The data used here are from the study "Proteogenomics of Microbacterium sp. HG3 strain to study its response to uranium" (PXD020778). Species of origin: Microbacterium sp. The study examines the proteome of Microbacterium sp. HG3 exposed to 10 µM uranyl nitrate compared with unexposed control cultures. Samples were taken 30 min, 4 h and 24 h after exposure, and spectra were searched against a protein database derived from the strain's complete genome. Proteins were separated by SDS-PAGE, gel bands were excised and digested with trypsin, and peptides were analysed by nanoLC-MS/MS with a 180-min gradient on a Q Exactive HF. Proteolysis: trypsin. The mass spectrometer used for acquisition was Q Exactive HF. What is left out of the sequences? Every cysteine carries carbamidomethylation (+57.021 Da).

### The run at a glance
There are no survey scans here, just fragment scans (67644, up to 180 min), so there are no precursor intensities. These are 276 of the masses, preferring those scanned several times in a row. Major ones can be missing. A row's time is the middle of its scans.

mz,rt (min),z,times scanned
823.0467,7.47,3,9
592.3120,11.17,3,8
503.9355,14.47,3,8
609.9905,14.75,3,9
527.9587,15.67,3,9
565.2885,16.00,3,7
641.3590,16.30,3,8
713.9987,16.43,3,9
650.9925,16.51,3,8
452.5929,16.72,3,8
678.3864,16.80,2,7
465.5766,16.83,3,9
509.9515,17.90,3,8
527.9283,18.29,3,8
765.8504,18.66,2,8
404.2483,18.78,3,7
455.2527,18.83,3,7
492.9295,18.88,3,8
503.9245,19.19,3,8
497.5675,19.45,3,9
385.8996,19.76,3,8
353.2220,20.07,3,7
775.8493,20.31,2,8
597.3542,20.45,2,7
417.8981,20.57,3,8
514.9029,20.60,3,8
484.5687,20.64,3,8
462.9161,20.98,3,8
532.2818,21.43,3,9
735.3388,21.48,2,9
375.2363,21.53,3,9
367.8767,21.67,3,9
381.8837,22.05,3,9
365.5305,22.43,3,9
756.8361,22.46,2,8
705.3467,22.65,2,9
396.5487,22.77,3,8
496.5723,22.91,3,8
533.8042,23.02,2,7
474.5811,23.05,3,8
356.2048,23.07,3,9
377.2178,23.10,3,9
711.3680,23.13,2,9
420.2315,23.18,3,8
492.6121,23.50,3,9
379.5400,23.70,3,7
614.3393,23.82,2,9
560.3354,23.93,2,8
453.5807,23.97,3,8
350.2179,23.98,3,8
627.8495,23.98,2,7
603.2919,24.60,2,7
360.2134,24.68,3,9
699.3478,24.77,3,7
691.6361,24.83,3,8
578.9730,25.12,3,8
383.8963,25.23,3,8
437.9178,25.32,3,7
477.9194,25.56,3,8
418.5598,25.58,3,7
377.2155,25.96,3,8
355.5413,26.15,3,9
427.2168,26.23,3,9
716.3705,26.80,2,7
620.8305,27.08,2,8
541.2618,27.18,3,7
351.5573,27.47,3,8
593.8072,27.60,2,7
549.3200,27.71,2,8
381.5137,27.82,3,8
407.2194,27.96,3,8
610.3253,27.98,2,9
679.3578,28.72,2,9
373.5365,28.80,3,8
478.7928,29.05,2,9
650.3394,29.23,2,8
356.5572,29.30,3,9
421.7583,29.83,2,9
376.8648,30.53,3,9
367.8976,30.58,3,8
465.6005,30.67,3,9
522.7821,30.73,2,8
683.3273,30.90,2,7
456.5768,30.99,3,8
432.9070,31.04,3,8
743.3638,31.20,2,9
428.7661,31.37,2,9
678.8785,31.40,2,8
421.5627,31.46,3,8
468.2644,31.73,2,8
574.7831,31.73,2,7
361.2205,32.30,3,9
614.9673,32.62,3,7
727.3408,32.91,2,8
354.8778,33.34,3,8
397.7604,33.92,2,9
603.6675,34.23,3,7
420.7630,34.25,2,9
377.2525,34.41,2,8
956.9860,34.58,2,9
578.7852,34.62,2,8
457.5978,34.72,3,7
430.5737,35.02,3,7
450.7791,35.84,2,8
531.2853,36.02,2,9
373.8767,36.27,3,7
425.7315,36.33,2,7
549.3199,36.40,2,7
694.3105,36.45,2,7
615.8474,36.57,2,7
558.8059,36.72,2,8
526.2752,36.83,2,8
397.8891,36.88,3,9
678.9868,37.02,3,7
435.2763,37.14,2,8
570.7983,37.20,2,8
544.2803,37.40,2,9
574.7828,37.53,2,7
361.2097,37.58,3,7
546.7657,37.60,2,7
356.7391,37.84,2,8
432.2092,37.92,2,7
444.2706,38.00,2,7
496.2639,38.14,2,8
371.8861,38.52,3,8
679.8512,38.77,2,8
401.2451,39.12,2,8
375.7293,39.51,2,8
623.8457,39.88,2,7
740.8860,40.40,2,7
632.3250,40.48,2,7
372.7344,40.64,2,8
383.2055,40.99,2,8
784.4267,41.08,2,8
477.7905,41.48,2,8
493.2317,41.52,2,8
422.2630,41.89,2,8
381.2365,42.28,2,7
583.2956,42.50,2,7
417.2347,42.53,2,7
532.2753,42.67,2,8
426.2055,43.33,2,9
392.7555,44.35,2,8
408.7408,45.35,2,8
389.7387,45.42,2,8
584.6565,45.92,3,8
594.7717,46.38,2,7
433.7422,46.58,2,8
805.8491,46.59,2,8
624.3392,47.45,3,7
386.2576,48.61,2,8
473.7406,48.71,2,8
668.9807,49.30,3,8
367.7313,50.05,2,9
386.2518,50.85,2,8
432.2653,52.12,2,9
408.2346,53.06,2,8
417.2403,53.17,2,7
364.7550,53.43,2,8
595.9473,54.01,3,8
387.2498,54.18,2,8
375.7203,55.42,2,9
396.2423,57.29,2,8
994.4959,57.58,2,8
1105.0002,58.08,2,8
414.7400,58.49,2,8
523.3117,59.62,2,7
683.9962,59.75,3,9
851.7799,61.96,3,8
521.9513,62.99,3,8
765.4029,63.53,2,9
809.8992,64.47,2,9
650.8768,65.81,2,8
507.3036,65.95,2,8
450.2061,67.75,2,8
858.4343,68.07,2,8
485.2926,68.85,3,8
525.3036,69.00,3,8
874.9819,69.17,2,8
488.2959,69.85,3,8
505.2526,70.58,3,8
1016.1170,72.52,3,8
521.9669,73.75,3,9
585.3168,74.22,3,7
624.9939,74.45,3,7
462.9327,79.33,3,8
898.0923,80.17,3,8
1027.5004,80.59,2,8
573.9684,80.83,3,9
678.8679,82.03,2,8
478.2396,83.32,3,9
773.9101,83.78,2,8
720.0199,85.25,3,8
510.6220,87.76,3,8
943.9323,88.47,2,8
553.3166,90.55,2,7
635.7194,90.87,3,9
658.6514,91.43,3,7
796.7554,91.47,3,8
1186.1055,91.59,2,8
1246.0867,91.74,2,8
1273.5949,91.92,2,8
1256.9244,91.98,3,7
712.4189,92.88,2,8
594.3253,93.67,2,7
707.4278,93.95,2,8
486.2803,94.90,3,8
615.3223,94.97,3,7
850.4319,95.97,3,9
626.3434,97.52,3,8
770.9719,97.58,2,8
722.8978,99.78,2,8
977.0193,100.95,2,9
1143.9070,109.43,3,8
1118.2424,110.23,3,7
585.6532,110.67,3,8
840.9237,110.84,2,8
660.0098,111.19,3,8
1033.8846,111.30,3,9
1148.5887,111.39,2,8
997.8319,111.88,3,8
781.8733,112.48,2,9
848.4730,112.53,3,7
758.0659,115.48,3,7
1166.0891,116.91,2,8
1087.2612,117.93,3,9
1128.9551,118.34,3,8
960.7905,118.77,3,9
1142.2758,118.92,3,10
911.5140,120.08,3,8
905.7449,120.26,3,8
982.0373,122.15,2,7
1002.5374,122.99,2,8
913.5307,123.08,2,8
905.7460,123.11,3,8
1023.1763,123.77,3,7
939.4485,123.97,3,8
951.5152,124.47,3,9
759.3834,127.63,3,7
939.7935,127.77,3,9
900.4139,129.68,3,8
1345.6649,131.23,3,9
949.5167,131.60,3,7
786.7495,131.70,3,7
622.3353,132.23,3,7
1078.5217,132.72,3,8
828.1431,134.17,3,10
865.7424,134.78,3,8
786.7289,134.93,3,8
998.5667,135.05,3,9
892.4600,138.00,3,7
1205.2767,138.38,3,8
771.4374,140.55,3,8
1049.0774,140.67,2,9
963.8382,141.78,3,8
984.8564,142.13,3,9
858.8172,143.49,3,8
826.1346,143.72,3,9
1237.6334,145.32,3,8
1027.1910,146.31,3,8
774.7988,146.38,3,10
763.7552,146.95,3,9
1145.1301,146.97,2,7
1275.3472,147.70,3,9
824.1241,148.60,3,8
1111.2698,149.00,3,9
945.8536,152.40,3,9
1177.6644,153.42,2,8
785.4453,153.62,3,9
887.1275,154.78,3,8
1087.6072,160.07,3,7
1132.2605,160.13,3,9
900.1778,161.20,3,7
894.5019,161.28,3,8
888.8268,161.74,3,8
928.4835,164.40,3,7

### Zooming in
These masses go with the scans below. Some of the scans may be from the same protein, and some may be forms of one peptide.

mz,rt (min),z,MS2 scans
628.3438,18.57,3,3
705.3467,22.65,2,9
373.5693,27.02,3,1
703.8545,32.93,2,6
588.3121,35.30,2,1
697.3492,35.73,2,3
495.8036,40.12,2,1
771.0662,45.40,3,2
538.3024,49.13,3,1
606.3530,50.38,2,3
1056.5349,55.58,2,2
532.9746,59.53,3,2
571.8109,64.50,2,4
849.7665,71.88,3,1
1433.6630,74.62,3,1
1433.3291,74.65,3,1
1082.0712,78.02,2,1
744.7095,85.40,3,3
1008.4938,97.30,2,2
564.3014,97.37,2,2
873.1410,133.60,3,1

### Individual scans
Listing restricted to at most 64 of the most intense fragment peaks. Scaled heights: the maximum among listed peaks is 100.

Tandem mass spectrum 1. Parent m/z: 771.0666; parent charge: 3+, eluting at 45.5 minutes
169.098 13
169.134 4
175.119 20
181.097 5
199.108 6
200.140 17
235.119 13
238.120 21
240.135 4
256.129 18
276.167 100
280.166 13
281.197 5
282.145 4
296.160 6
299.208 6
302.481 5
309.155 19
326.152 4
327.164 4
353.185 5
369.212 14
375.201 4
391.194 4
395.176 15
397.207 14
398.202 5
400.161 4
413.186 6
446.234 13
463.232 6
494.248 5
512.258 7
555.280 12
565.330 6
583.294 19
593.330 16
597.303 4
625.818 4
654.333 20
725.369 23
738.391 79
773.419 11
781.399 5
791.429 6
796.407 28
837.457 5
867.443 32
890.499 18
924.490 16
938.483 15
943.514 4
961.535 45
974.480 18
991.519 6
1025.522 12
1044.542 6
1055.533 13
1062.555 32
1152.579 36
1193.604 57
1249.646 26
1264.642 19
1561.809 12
Peaks accounted for: [(175.12, "y1 +R"), (276.17, "y2 +T"), (391.19, "y3 +D"), (738.39, "y6 +PHL"), (837.46, "y7 +V"), (924.49, "y8 +S"), (1055.53, "y9 +M"), (1152.58, "y10 +P"), (1249.65, "y11 +P"), (200.14, "b2 +AK"), (299.21, "b3 +V"), (991.52, "b10"), (1062.56, "b11 +A"), (281.20, "b3-H2O"), (1044.54, "b11-H2O"), (326.15, "PPM internal"), (413.19, "PPMS internal"), (463.23, "PHLD internal"), (512.26, "PPMSV internal")]
Peptide: AKVYSQASVGAPPMSVPHLDTR, 0.99
From: Probable malate:quinone oxidoreductase (mqo, A0A4Y4B1B1, Microbacterium maritypicum)
Probable second peptide in the scan: SAPPTTPVPTVAPASAAAAAHAAER, 3+, precursor 771.41. Ions: b3 256.13, b4 353.19, y3 375.20, y4 446.23, b6 555.28, y5 583.29, y6 654.33, y7 725.37, y8 796.41, y9 867.44, y10 938.48, y13 1193.60, y14 1264.64, y17 1561.81

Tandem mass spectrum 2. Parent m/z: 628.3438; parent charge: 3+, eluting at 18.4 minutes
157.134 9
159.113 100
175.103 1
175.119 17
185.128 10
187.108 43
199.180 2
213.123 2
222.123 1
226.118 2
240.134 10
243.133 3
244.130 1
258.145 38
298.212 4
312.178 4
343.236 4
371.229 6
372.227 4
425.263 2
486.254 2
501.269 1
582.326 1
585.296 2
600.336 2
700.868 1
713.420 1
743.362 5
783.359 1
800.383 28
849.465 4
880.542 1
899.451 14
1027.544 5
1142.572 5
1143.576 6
Peaks accounted for: [(175.12, "y1 +R"), (312.18, "y2 +H"), (425.26, "y3 +L"), (585.30, "y4 +C"), (743.36, "y6 +GT"), (800.38, "y7 +G"), (899.45, "y8 +V"), (1027.54, "y9 +K"), (1142.57, "y10 +D"), (187.11, "b2 +SV"), (258.15, "b3 +A"), (371.23, "b4 +L"), (783.36, "y7-NH3"), (240.13, "b3-H2O"), (159.11, "a2"), (343.24, "a4"), (157.13, "AL-CO internal"), (185.13, "AL internal"), (243.13, "IE internal"), (244.13, "KD internal"), (298.21, "ALI internal"), (372.23, "KDK internal"), (486.25, "IEKD internal"), (501.27, "EKDK internal"), (1143.58, "y10 13C")]
Peptide: SVALIEKDKVGGTCLHR, 0.99
From: Dihydrolipoyl dehydrogenase (pdhD, A0A4Y4B627, Microbacterium maritypicum)

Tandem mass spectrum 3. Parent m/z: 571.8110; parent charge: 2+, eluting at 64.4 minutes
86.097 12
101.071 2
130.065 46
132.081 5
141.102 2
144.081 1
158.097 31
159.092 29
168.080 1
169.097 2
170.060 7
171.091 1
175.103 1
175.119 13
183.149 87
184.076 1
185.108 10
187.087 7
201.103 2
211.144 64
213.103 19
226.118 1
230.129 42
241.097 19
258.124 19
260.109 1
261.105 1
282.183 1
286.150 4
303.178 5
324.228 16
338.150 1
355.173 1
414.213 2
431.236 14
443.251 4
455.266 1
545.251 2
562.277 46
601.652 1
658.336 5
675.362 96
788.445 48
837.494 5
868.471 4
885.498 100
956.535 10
Peaks accounted for: [(175.12, "y1 +R"), (303.18, "y2 +Q"), (431.24, "y3 +Q"), (562.28, "y4 +M"), (675.36, "y5 +L"), (788.45, "y6 +L"), (885.50, "y7 +P"), (443.25, "y7 2+"), (956.54, "y8 +A"), (258.12, "b2 +WA"), (355.17, "b3 +P"), (286.15, "y2-NH3"), (414.21, "y3-NH3"), (545.25, "y4-NH3"), (658.34, "y5-NH3"), (868.47, "y7-NH3"), (230.13, "a2"), (141.10, "AP-CO internal"), (169.10, "AP internal"), (183.15, "PL-CO internal"), (211.14, "PL internal"), (260.11, "MQ internal"), (282.18, "APL internal"), (324.23, "PLL internal"), (455.27, "PLLM internal"), (86.10, "Imm-L/I"), (101.07, "Imm-Q"), (159.09, "Imm-W")]
Peptide: WAPLLMQQR, 0.99
From: Probable malate:quinone oxidoreductase (mqo, A0A4Y4B1B1, Microbacterium maritypicum)

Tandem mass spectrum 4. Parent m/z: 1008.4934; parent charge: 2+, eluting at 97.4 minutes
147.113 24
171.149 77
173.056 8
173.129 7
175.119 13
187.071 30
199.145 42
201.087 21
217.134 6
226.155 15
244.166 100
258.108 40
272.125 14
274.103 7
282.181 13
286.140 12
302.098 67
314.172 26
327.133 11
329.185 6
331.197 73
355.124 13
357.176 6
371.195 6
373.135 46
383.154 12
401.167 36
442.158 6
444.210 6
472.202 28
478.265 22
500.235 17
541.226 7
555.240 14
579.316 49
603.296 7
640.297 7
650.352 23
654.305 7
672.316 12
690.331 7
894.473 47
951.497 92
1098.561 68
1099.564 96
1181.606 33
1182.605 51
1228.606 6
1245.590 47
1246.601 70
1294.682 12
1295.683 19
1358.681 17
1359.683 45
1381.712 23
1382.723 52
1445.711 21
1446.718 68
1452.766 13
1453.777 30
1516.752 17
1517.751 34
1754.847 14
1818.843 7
Peaks accounted for: [(147.11, "y1 +K"), (244.17, "y2 +P"), (331.20, "y3 +S"), (478.27, "y4 +F"), (579.32, "y5 +T"), (650.35, "y6 +A"), (894.47, "y8 +PF"), (951.50, "y9 +G"), (1098.56, "y10 +F"), (1245.59, "y11 +M[Oxidation]"), (1358.68, "y12 +L"), (1445.71, "y13 +S"), (1516.75, "y14 +A"), (199.15, "b2 +VV"), (314.17, "b3 +D"), (371.20, "b4 +G"), (500.24, "b5 +E"), (226.16, "y2-H2O"), (1181.61, "y11-CH4SO"), (1294.68, "y12-CH4SO"), (1381.71, "y13-CH4SO"), (640.30, "b7-H2O"), (171.15, "a2"), (173.06, "DG internal"), (187.07, "GE internal"), (201.09, "EA internal"), (258.11, "GEA internal"), (272.13, "VDG internal"), (302.10, "DGE internal"), (373.14, "DGEA internal"), (401.17, "VDGE internal"), (1246.60, "y11 13C")]
Peptide: VVDGEASLM[Oxidation]FGPFATFSPK, 0.99
From: Probable malate:quinone oxidoreductase (mqo, A0A4Y4B1B1, Microbacterium maritypicum)

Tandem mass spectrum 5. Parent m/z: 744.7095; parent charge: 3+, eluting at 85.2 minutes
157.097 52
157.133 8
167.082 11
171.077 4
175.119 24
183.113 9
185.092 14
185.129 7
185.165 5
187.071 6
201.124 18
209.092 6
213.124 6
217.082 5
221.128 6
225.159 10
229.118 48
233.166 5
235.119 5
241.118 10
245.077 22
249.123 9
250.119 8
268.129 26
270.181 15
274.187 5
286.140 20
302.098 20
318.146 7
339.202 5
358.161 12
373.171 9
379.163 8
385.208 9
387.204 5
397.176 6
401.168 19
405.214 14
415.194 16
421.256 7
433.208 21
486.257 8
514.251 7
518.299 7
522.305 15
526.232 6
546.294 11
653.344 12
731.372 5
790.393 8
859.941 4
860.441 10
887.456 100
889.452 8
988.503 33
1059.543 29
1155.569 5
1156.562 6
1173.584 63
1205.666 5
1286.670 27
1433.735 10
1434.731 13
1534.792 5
Peaks accounted for: [(175.12, "y1 +R"), (274.19, "y2 +V"), (421.26, "y3 +F"), (522.31, "y4 +T"), (653.34, "y5 +M"), (887.46, "y7 +PH"), (988.50, "y8 +T"), (1286.67, "y11 +INA"), (1433.74, "y12 +F"), (1534.79, "y13 +T"), (859.94, "y15 2+ +PS"), (157.10, "b2 +GV"), (270.18, "b3 +L"), (385.21, "b4 +D"), (514.25, "b5 +E"), (1059.54, "b10"), (1173.58, "b11 +N"), (1155.57, "b11-H2O"), (1156.56, "b11-NH3"), (486.26, "a5"), (167.08, "PS-H2O internal"), (185.09, "PS internal"), (201.12, "LD-CO internal"), (217.08, "DE-CO internal"), (221.13, "TF-CO internal"), (229.12, "LD internal"), (235.12, "PH internal"), (245.08, "DE internal"), (249.12, "TF internal"), (268.13, "PST-H2O internal"), (286.14, "PST internal"), (358.16, "LDE internal"), (433.21, "PSTF internal"), (546.29, "PSTFI internal"), (1434.73, "y12 13C")]
Peptide: GVLDEPSTFINATPHMTFVR, 0.99
From: a variant or close relative of Probable malate:quinone oxidoreductase (mqo, A0A4Y4B1B1, Microbacterium maritypicum)

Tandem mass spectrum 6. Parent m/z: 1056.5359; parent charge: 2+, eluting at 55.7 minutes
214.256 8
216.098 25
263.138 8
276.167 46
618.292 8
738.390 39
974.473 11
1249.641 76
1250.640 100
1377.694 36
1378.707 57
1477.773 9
Compared with scan 1, this peptide measures about 199.12 Da lighter. Shared peaks include scan 1's y2, y6 and y11.
Peaks accounted for: [(276.17, "y2 +TR"), (738.39, "y6"), (1249.64, "y11"), (1377.69, "y13 +GA"), (263.14, "b2 +VY"), (618.29, "b6-H2O"), (216.10, "SQ internal"), (1250.64, "y11 13C"), (1378.71, "y13 13C")]
Peptide: VYSQASVGAPPMSVPHLDTR, 0.90
From: Probable malate:quinone oxidoreductase (mqo, A0A4Y4B1B1, Microbacterium maritypicum)

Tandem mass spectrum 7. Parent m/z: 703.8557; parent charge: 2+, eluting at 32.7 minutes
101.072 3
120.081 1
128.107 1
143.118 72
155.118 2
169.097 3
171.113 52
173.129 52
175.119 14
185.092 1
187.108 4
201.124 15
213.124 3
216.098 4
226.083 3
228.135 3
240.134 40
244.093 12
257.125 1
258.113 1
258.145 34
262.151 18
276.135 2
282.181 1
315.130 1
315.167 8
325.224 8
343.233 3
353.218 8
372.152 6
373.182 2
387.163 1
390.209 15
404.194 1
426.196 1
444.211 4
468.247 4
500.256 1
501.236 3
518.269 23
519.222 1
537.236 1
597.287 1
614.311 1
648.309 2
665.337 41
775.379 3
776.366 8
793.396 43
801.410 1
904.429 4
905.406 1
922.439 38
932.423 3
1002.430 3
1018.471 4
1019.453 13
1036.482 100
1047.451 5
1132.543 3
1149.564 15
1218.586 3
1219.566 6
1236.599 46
Peaks accounted for: [(175.12, "y1 +R"), (262.15, "y2 +S"), (390.21, "y3 +Q"), (518.27, "y4 +Q"), (665.34, "y5 +F"), (793.40, "y6 +Q"), (922.44, "y7 +E"), (1036.48, "y8 +N"), (1149.56, "y9 +I"), (1236.60, "y10 +S"), (171.11, "b2 +AV"), (258.15, "b3 +S"), (614.31, "b6 +INE"), (373.18, "y3-NH3"), (500.26, "y4-H2O"), (648.31, "y5-NH3"), (775.38, "y6-H2O"), (776.37, "y6-NH3"), (904.43, "y7-H2O"), (905.41, "y7-NH3"), (1018.47, "y8-H2O"), (1019.45, "y8-NH3"), (1132.54, "y9-NH3"), (1218.59, "y10-H2O"), (1219.57, "y10-NH3"), (240.13, "b3-H2O"), (353.22, "b4-H2O"), (468.25, "b5-NH3"), (597.29, "b6-NH3"), (143.12, "a2"), (169.10, "VS-H2O internal"), (173.13, "SI-CO internal"), (187.11, "VS internal"), (201.12, "SI internal"), (216.10, "QS internal"), (226.08, "NE-H2O internal"), (228.14, "IN internal"), (244.09, "NE internal"), (257.13, "QQ internal"), (276.14, "QF internal"), (315.17, "SIN internal"), (372.15, "NEQ internal"), (404.19, "QFQ internal"), (444.21, "SINE internal"), (519.22, "NEQF internal"), (101.07, "Imm-Q"), (120.08, "Imm-F")]
Peptide: AVSINEQFQQSR, 0.99
From: Probable malate:quinone oxidoreductase (mqo, A0A4Y4B1B1, Microbacterium maritypicum)

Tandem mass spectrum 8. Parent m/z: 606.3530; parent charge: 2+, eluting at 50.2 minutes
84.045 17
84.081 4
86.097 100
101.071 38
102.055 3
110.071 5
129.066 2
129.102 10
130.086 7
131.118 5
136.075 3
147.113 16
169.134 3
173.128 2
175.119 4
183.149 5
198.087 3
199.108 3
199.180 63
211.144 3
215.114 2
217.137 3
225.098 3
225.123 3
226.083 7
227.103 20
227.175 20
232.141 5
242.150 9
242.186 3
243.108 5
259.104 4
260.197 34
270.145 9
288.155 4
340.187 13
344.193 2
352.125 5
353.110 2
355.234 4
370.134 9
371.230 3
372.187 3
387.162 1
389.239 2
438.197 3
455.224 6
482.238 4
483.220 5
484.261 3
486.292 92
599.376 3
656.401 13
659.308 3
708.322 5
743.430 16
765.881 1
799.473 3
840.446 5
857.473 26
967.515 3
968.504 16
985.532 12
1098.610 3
Peaks accounted for: [(147.11, "y1 +K"), (260.20, "y2 +I"), (389.24, "y3 +E"), (486.29, "y4 +P"), (599.38, "y5 +I"), (656.40, "y6 +G"), (743.43, "y7 +S"), (857.47, "y8 +N"), (985.53, "y9 +Q"), (1098.61, "y10 +L"), (227.18, "b2 +LL"), (355.23, "b3 +Q"), (129.10, "y1-H2O"), (130.09, "y1-NH3"), (242.19, "y2-H2O"), (371.23, "y3-H2O"), (840.45, "y8-NH3"), (967.52, "y9-H2O"), (968.50, "y9-NH3"), (484.26, "y9-H2O 2+"), (199.18, "a2"), (183.15, "IP-CO internal"), (199.11, "PE-CO internal"), (211.14, "IP internal"), (215.11, "QN-CO internal"), (227.10, "PE internal"), (242.15, "LQ internal"), (243.11, "QN internal"), (259.10, "NSG internal"), (340.19, "IPE internal"), (372.19, "NSGI internal"), (387.16, "QNSG internal"), (84.05, "Imm-E-H2O"), (84.08, "Imm-K-NH3"), (86.10, "Imm-L/I"), (101.07, "Imm-Q"), (102.06, "Imm-E")]
Peptide: LLQNSGIPEIK, 0.99
From: Probable malate:quinone oxidoreductase (mqo, A0A4Y4B1B1, Microbacterium maritypicum)

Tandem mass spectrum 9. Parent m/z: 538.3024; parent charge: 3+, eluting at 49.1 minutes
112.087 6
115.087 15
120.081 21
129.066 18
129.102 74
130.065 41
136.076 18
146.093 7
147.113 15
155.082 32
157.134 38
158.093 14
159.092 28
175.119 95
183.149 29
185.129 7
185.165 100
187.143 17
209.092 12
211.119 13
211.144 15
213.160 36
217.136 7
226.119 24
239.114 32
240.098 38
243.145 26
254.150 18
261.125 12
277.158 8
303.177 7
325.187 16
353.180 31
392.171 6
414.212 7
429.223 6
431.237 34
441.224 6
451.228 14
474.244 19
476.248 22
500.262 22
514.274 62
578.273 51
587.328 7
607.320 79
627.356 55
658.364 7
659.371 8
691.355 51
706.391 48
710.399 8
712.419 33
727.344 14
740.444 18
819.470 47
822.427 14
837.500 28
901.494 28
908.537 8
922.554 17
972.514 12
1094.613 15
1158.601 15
Compared with scan 3, the neutral mass is about 470.28 Da heavier. Recurring here: scan 3's y1, y2 and y3.
Peaks accounted for: [(175.12, "y1 +R"), (303.18, "y2 +Q"), (431.24, "y3 +Q"), (578.27, "y4 +M[Oxidation]"), (691.36, "y5 +L"), (901.49, "y7 +PL"), (1158.60, "y9 +WA"), (213.16, "b2 +VI"), (712.42, "b6"), (922.55, "b8 +PL"), (158.09, "y1-NH3"), (414.21, "y3-NH3"), (514.27, "y4-CH4SO"), (627.36, "y5-CH4SO"), (740.44, "y6-CH4SO"), (837.50, "y7-CH4SO"), (908.54, "y8-CH4SO"), (1094.61, "y9-CH4SO"), (185.17, "a2"), (429.22, "NKW internal"), (500.26, "NKWA internal"), (112.09, "Imm-R-NH3"), (159.09, "Imm-W")]
Peptide: VINKWAPLLM[Oxidation]QQR, 0.99
From: Probable malate:quinone oxidoreductase (mqo, A0A4Y4B1B1, Microbacterium maritypicum)

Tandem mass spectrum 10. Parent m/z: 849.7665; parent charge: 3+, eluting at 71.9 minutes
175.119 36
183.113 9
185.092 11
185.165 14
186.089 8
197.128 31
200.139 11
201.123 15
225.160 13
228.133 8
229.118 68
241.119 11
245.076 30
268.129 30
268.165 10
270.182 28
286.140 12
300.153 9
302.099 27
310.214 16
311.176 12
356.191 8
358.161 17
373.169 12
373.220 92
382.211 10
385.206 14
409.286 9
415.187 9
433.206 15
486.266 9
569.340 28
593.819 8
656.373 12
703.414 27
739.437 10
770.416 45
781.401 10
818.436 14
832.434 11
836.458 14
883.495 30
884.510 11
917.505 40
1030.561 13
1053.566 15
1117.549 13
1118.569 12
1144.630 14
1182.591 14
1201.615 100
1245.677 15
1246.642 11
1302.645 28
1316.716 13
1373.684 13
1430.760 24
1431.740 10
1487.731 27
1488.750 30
Peaks accounted for: [(836.46, "y7"), (1201.62, "y10 +PHM"), (1302.65, "y11 +T"), (1373.68, "y12 +A"), (1487.73, "y13 +N"), (270.18, "b3 +GVL"), (385.21, "b4 +D"), (818.44, "y7-H2O"), (781.40, "b15-H2O 2+"), (268.13, "PST-H2O internal"), (286.14, "PST internal"), (358.16, "LDE internal"), (433.21, "PSTF internal")]
Peptide: GVLDEPSTFINATPHMTFVRGEK with an M+1 precursor, 0.90
From: a variant or close relative of Probable malate:quinone oxidoreductase (mqo, A0A4Y4B1B1, Microbacterium maritypicum)

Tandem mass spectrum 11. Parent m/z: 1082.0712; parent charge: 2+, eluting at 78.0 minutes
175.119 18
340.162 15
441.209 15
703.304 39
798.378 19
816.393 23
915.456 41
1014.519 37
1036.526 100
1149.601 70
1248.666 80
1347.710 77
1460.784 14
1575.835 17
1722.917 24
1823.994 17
Peaks accounted for: [(175.12, "y1 +R"), (1036.53, "y12"), (1149.60, "y13 +L"), (1248.67, "y14 +V"), (1575.84, "y17 +DIV"), (1722.92, "y18 +F"), (340.16, "b3 +TTH"), (441.21, "b4 +T"), (703.30, "b6 +FD"), (816.39, "b7 +I"), (915.46, "b8 +V"), (1014.52, "b9 +V"), (798.38, "b7-H2O")]
Peptide: TTHTFDIVVLGGGSGGYAAALR, 0.90
From: Dihydrolipoyl dehydrogenase (pdhD, A0A4Y4B627, Microbacterium maritypicum)

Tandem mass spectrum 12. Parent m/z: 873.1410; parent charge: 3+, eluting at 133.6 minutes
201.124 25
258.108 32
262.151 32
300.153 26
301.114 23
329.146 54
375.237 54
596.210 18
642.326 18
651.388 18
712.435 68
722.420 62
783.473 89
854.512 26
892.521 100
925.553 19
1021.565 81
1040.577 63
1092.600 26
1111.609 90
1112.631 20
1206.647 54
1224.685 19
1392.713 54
Peaks accounted for: [(262.15, "y2 +SR"), (375.24, "y3 +L"), (651.39, "y5 +YL"), (722.42, "y6 +A"), (892.52, "y8 +GL"), (1021.57, "y9 +E"), (1092.60, "y10 +A"), (1206.65, "y11 +N"), (1392.71, "y13 +DA"), (712.44, "b6"), (783.47, "b7 +A"), (854.51, "b8 +A"), (925.55, "b9 +A"), (1040.58, "b10 +D"), (1111.61, "b11 +A"), (1224.69, "b12 +I"), (201.12, "LS internal"), (258.11, "AAD internal"), (300.15, "DAI internal"), (301.11, "DAN internal"), (329.15, "AAAD internal")]
Peptide: RSELLLAAADAIDANAEGLAYLLSR with an M+1 precursor, 0.99

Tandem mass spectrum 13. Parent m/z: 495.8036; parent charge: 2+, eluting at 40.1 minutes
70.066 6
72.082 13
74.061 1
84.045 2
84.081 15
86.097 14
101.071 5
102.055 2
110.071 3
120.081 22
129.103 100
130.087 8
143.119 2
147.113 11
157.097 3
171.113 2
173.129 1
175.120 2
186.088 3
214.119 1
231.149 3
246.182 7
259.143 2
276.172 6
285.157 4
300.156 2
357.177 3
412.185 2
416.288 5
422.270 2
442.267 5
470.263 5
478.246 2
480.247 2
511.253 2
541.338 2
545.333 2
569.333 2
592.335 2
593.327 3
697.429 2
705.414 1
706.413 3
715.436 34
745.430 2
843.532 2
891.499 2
Peaks accounted for: [(147.11, "y1 +K"), (246.18, "y2 +V"), (416.29, "y4 +GL"), (545.33, "y5 +E"), (715.44, "y7 +GL"), (843.53, "y8 +K"), (422.27, "y8 2+"), (276.17, "b2 +FK"), (745.43, "b7"), (129.10, "y1-H2O"), (130.09, "y1-NH3"), (697.43, "y7-H2O"), (259.14, "b2-NH3"), (143.12, "GL-CO internal"), (171.11, "GL internal"), (300.16, "GLE internal"), (357.18, "GLEG internal"), (72.08, "Imm-V"), (84.05, "Imm-E-H2O"), (84.08, "Imm-K-NH3"), (86.10, "Imm-L/I"), (102.06, "Imm-E"), (120.08, "Imm-F")]
Peptide: FKGLEGLVK, 0.99
From: Dihydrolipoyl dehydrogenase (pdhD, A0A4Y4B627, Microbacterium maritypicum)

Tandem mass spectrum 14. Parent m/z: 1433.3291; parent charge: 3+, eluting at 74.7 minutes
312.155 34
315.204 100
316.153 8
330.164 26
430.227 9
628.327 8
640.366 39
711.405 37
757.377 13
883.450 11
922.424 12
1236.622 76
Peaks accounted for: [(315.20, "y3 +PAK"), (430.23, "y4 +D"), (640.37, "y6 +PL"), (711.41, "y7 +A"), (883.45, "y9 +GD"), (1236.62, "y12 +PQQ"), (330.16, "b3 +LSE"), (628.33, "b6 +VAQ"), (757.38, "b7 +E"), (312.16, "b3-H2O")]
Peptide: LSEVAQESSNPWNNAGTGHAALCELNYM[Oxidation]PQQGDAPLDPAK with an M+1 precursor, 0.45
From: Probable malate:quinone oxidoreductase (mqo, A0A4Y4B1B1, Microbacterium maritypicum), if the peptide is right

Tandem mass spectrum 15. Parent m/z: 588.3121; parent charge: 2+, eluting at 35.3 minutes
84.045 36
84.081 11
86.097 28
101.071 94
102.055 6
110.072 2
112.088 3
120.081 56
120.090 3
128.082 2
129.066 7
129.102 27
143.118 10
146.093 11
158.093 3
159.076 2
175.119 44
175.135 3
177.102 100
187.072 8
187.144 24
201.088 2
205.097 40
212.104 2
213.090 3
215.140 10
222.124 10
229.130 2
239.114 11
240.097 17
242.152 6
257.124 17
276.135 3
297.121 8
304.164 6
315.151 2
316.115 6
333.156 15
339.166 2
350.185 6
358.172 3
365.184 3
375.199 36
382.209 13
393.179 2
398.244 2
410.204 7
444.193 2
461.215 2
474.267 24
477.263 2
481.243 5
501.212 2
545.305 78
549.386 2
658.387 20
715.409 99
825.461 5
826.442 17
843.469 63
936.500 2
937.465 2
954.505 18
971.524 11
Peaks accounted for: [(175.12, "y1 +R"), (304.16, "y2 +E"), (375.20, "y3 +A"), (474.27, "y4 +V"), (545.31, "y5 +A"), (658.39, "y6 +I"), (715.41, "y7 +G"), (843.47, "y8 +Q"), (971.52, "y9 +Q"), (205.10, "b2 +GF"), (333.16, "b3 +Q"), (461.22, "b4 +Q"), (158.09, "y1-NH3"), (358.17, "y3-NH3"), (825.46, "y8-H2O"), (826.44, "y8-NH3"), (954.51, "y9-NH3"), (477.26, "y9-H2O 2+"), (501.21, "b5-NH3"), (177.10, "a2"), (201.09, "AE internal"), (229.13, "QQ-CO internal"), (242.15, "GIA internal"), (257.12, "QQ internal"), (276.14, "FQ internal"), (84.05, "Imm-E-H2O"), (86.10, "Imm-L/I"), (101.07, "Imm-Q"), (102.06, "Imm-E"), (112.09, "Imm-R-NH3"), (120.08, "Imm-F")]
Peptide: GFQQGIAVAER, 0.99
From: Dihydrolipoyl dehydrogenase (pdhD, A0A4Y4B627, Microbacterium maritypicum)

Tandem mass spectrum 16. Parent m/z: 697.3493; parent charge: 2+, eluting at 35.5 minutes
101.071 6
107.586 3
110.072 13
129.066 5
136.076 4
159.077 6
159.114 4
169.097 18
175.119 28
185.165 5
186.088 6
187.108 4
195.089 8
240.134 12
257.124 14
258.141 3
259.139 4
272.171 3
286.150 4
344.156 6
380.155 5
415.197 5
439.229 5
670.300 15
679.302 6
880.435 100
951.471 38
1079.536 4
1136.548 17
Peaks accounted for: [(175.12, "y1 +R"), (670.30, "y5"), (880.44, "y7 +PI"), (951.47, "y8 +A"), (1079.54, "y9 +Q"), (1136.55, "y10 +G"), (187.11, "b2 +VS"), (258.14, "b3 +A"), (169.10, "b2-H2O"), (240.13, "b3-H2O"), (159.11, "a2"), (129.07, "AG internal"), (159.08, "SA internal"), (186.09, "GQ internal"), (257.12, "AGQ internal"), (344.16, "SAGQ internal"), (101.07, "Imm-Q"), (136.08, "Imm-Y")]
Peptide: VSAGQAPIMSYNR, 0.99

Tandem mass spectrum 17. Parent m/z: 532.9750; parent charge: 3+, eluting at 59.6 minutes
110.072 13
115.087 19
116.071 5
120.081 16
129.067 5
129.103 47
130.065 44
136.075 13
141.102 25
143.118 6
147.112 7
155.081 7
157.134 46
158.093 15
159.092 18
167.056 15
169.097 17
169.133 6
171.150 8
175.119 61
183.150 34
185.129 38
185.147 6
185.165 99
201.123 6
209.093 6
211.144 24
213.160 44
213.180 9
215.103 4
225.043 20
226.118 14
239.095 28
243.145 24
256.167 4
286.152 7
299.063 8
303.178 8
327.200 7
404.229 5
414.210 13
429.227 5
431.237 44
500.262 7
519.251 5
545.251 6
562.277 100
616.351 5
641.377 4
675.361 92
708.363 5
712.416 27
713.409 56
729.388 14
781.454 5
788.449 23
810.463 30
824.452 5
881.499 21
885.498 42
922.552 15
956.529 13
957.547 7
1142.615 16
Compared with scan 9, this peptide measures about 15.98 Da lighter. Recurring here: scan 9's b2, b6, b8, y1, y2 and y3. Shifted by that mass: that scan's y4 to 562.28, y5 to 675.36, y7 to 885.50, y9 to 1142.62.
Peaks accounted for: [(175.12, "y1 +R"), (303.18, "y2 +Q"), (431.24, "y3 +Q"), (562.28, "y4 +M"), (675.36, "y5 +L"), (788.45, "y6 +L"), (885.50, "y7 +P"), (956.53, "y8 +A"), (1142.62, "y9 +W"), (213.16, "b2 +VI"), (327.20, "b3 +N"), (641.38, "b5 +KW"), (712.42, "b6 +A"), (922.55, "b8 +PL"), (158.09, "y1-NH3"), (286.15, "y2-NH3"), (414.21, "y3-NH3"), (545.25, "y4-NH3"), (185.17, "a2"), (141.10, "AP-CO internal"), (169.10, "AP internal"), (183.15, "PL-CO internal"), (211.14, "PL internal"), (243.15, "NK internal"), (429.23, "NKW internal"), (500.26, "NKWA internal"), (159.09, "Imm-W")]
Peptide: VINKWAPLLMQQR, 0.99
From: Probable malate:quinone oxidoreductase (mqo, A0A4Y4B1B1, Microbacterium maritypicum)

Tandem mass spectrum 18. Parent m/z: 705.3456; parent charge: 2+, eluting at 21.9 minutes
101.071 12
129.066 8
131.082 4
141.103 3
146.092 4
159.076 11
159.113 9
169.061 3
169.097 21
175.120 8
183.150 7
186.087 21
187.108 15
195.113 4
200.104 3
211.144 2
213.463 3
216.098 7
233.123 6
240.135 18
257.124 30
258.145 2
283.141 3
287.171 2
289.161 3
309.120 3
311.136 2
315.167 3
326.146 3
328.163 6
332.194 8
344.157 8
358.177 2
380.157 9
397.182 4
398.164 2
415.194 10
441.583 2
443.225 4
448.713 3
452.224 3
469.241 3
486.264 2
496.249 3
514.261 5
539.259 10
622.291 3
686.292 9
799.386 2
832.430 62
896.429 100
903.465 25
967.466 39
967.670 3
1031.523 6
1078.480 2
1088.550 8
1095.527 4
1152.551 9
Relative to scan 16, this peptide measures about 15.99 Da heavier. The peaks in common include scan 16's b2, b3 and y1. Shifted by that mass: scan 16's y5 to 686.29, y7 to 896.43, y8 to 967.47, y9 to 1095.53, y10 to 1152.55.
Peaks accounted for: [(175.12, "y1 +R"), (289.16, "y2 +N"), (452.22, "y3 +Y"), (539.26, "y4 +S"), (686.29, "y5 +M[Oxidation]"), (896.43, "y7 +PI"), (448.71, "y7 2+"), (967.47, "y8 +A"), (1095.53, "y9 +Q"), (1152.55, "y10 +G"), (187.11, "b2 +VS"), (258.15, "b3 +A"), (315.17, "b4 +G"), (443.23, "b5 +Q"), (514.26, "b6 +A"), (622.29, "y5-CH4SO"), (832.43, "y7-CH4SO"), (903.47, "y8-CH4SO"), (1031.52, "y9-CH4SO"), (1088.55, "y10-CH4SO"), (169.10, "b2-H2O"), (240.14, "b3-H2O"), (496.25, "b6-H2O"), (159.11, "a2"), (287.17, "a4"), (486.26, "a6"), (129.07, "AG internal"), (131.08, "SA-CO internal"), (159.08, "SA internal"), (183.15, "PI-CO internal"), (186.09, "GQ internal"), (200.10, "QA internal"), (211.14, "PI internal"), (216.10, "SAG internal"), (257.12, "AGQ internal"), (328.16, "AGQA internal"), (344.16, "SAGQ internal"), (358.18, "PIM[Oxidation] internal"), (101.07, "Imm-Q")]
Peptide: VSAGQAPIM[Oxidation]SYNR, 0.99

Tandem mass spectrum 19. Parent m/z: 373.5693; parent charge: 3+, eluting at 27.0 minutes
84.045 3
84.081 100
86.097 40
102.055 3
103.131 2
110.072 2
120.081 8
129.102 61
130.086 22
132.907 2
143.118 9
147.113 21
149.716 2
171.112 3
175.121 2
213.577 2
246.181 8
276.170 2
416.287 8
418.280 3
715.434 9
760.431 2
Compared with scan 13, this peptide measures about 128.09 Da heavier. Shared peaks include scan 13's y1, y2, y4 and y7.
Peaks accounted for: [(147.11, "y1 +K"), (246.18, "y2 +V"), (416.29, "y4 +GL"), (715.43, "y7 +GLE"), (276.17, "b2 +KF"), (760.43, "b7"), (129.10, "y1-H2O"), (130.09, "y1-NH3"), (84.05, "Imm-E-H2O"), (84.08, "Imm-K-NH3"), (86.10, "Imm-L/I"), (102.06, "Imm-E"), (120.08, "Imm-F")]
Peptide: KFKGLEGLVK, 0.99
From: Dihydrolipoyl dehydrogenase (pdhD, A0A4Y4B627, Microbacterium maritypicum)

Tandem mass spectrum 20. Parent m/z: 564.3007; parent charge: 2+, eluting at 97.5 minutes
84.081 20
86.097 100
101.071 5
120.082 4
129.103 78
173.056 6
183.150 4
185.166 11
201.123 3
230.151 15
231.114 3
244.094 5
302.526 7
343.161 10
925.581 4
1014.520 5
Peaks accounted for: -
Peptide: not identified

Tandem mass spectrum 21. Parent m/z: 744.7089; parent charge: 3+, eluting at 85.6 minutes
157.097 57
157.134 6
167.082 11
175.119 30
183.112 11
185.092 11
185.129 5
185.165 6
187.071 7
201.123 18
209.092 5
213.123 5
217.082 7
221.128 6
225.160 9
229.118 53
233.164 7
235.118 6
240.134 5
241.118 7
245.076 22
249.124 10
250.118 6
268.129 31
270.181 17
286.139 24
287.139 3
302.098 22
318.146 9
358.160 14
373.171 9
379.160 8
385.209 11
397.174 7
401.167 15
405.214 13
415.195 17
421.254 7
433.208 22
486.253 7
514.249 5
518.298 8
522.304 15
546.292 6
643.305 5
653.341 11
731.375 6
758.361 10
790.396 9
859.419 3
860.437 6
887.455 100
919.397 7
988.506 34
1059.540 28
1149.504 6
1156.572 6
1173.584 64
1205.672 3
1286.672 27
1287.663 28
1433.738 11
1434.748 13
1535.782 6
Same precursor as scan 5 and at about the same time. Shared peaks include that scan's y1, y3, y4, y5, y7, y8, y11 and y12.
Peaks accounted for: [(175.12, "y1 +R"), (421.25, "y3 +FV"), (522.30, "y4 +T"), (653.34, "y5 +M"), (790.40, "y6 +H"), (887.46, "y7 +P"), (988.51, "y8 +T"), (1286.67, "y11 +INA"), (1433.74, "y12 +F"), (157.10, "b2 +GV"), (270.18, "b3 +L"), (385.21, "b4 +D"), (514.25, "b5 +E"), (1059.54, "b10"), (1173.58, "b11 +N"), (1156.57, "b11-NH3"), (486.25, "a5"), (167.08, "PS-H2O internal"), (185.09, "PS internal"), (201.12, "LD-CO internal"), (217.08, "DE-CO internal"), (221.13, "TF-CO internal"), (229.12, "LD internal"), (235.12, "PH internal"), (245.08, "DE internal"), (249.12, "TF internal"), (268.13, "PST-H2O internal"), (286.14, "PST internal"), (358.16, "LDE internal"), (433.21, "PSTF internal"), (546.29, "PSTFI internal"), (1434.75, "y12 13C")]
Peptide: GVLDEPSTFINATPHMTFVR, 0.99
From: a variant or close relative of Probable malate:quinone oxidoreductase (mqo, A0A4Y4B1B1, Microbacterium maritypicum)

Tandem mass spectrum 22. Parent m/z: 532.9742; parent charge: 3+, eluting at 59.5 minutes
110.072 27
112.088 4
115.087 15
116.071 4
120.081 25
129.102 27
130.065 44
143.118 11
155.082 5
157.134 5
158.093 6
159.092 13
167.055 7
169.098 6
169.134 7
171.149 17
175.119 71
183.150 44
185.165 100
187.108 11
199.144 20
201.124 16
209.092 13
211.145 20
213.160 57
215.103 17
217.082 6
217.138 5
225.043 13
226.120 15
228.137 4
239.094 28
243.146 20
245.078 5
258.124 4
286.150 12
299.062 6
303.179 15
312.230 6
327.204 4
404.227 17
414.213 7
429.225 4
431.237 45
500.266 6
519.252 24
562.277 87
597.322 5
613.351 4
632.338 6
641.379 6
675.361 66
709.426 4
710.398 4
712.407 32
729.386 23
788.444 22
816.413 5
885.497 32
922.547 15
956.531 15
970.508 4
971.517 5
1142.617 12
Same precursor as scan 17 and at about the same time. The peaks in common include scan 17's y2, y3, y4, y5, y6, y7, y8 and y9.
Peaks accounted for: [(175.12, "y1 +R"), (303.18, "y2 +Q"), (431.24, "y3 +Q"), (562.28, "y4 +M"), (675.36, "y5 +L"), (788.44, "y6 +L"), (885.50, "y7 +P"), (956.53, "y8 +A"), (1142.62, "y9 +W"), (213.16, "b2 +VI"), (327.20, "b3 +N"), (641.38, "b5 +KW"), (712.41, "b6 +A"), (922.55, "b8 +PL"), (158.09, "y1-NH3"), (286.15, "y2-NH3"), (414.21, "y3-NH3"), (185.17, "a2"), (169.10, "AP internal"), (183.15, "PL-CO internal"), (211.15, "PL internal"), (228.14, "IN internal"), (243.15, "NK internal"), (258.12, "WA internal"), (429.23, "NKW internal"), (500.27, "NKWA internal"), (112.09, "Imm-R-NH3"), (159.09, "Imm-W")]
Peptide: VINKWAPLLMQQR, 0.99
From: Probable malate:quinone oxidoreductase (mqo, A0A4Y4B1B1, Microbacterium maritypicum)

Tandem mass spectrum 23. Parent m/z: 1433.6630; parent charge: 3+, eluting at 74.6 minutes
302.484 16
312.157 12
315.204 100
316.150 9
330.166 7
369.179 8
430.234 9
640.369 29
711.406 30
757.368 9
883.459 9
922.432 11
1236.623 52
Peaks accounted for: [(315.20, "y3 +PAK"), (430.23, "y4 +D"), (640.37, "y6 +PL"), (711.41, "y7 +A"), (883.46, "y9 +GD"), (1236.62, "y12 +PQQ"), (330.17, "b3 +LSE"), (757.37, "b7"), (312.16, "b3-H2O"), (316.15, "SEV internal")]
Peptide: LSEVAQESSNPWNNAGTGHAALCELNYM[Oxidation]PQQGDAPLDPAK with an M+2 precursor, 0.45
From: Probable malate:quinone oxidoreductase (mqo, A0A4Y4B1B1, Microbacterium maritypicum), if the peptide is right

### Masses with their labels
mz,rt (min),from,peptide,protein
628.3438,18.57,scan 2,SVALIEKDKVGGTCLHR,pdhD
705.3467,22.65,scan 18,VSAGQAPIM[Oxidation]SYNR,-
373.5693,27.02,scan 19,KFKGLEGLVK,pdhD
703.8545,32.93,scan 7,AVSINEQFQQSR,mqo
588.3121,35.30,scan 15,GFQQGIAVAER,pdhD
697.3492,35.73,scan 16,VSAGQAPIMSYNR,-
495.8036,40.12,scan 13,FKGLEGLVK,pdhD
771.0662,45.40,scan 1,AKVYSQASVGAPPMSVPHLDTR,mqo
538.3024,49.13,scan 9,VINKWAPLLM[Oxidation]QQR,mqo
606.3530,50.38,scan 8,LLQNSGIPEIK,mqo
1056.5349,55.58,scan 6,VYSQASVGAPPMSVPHLDTR,mqo
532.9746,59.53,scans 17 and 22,VINKWAPLLMQQR,mqo
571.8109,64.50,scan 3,WAPLLMQQR,mqo
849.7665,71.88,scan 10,GVLDEPSTFINATPHMTFVRGEK with an M+1 precursor,a variant or close relative of mqo
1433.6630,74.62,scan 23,LSEVAQESSNPWNNAGTGHAALCELNYM[Oxidation]PQQGDAPLDPAK with an M+2 precursor (only a guess),"mqo, if the peptide is right"
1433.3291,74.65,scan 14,LSEVAQESSNPWNNAGTGHAALCELNYM[Oxidation]PQQGDAPLDPAK with an M+1 precursor (only a guess),"mqo, if the peptide is right"
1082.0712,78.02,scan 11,TTHTFDIVVLGGGSGGYAAALR,pdhD
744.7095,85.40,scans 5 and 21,GVLDEPSTFINATPHMTFVR,a variant or close relative of mqo
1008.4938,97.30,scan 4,VVDGEASLM[Oxidation]FGPFATFSPK,mqo
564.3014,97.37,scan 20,unlabelled,-
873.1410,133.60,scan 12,RSELLLAAADAIDANAEGLAYLLSR with an M+1 precursor,-

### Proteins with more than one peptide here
- Scans 1, 3, 4, 5, 6, 7, 8, 9, 10, 17, 21 and 22: 9 peptides of Probable malate:quinone oxidoreductase (mqo, A0A4Y4B1B1, Microbacterium maritypicum) or of its close relatives. Scans 14 and 23 may belong here too.
- Scans 2, 11, 13, 15 and 19: 5 peptides of Dihydrolipoyl dehydrogenase (pdhD, A0A4Y4B627, Microbacterium maritypicum). These scans cover residues 2-23, 30-46, 95-104 and 313-323 of its 457 residues.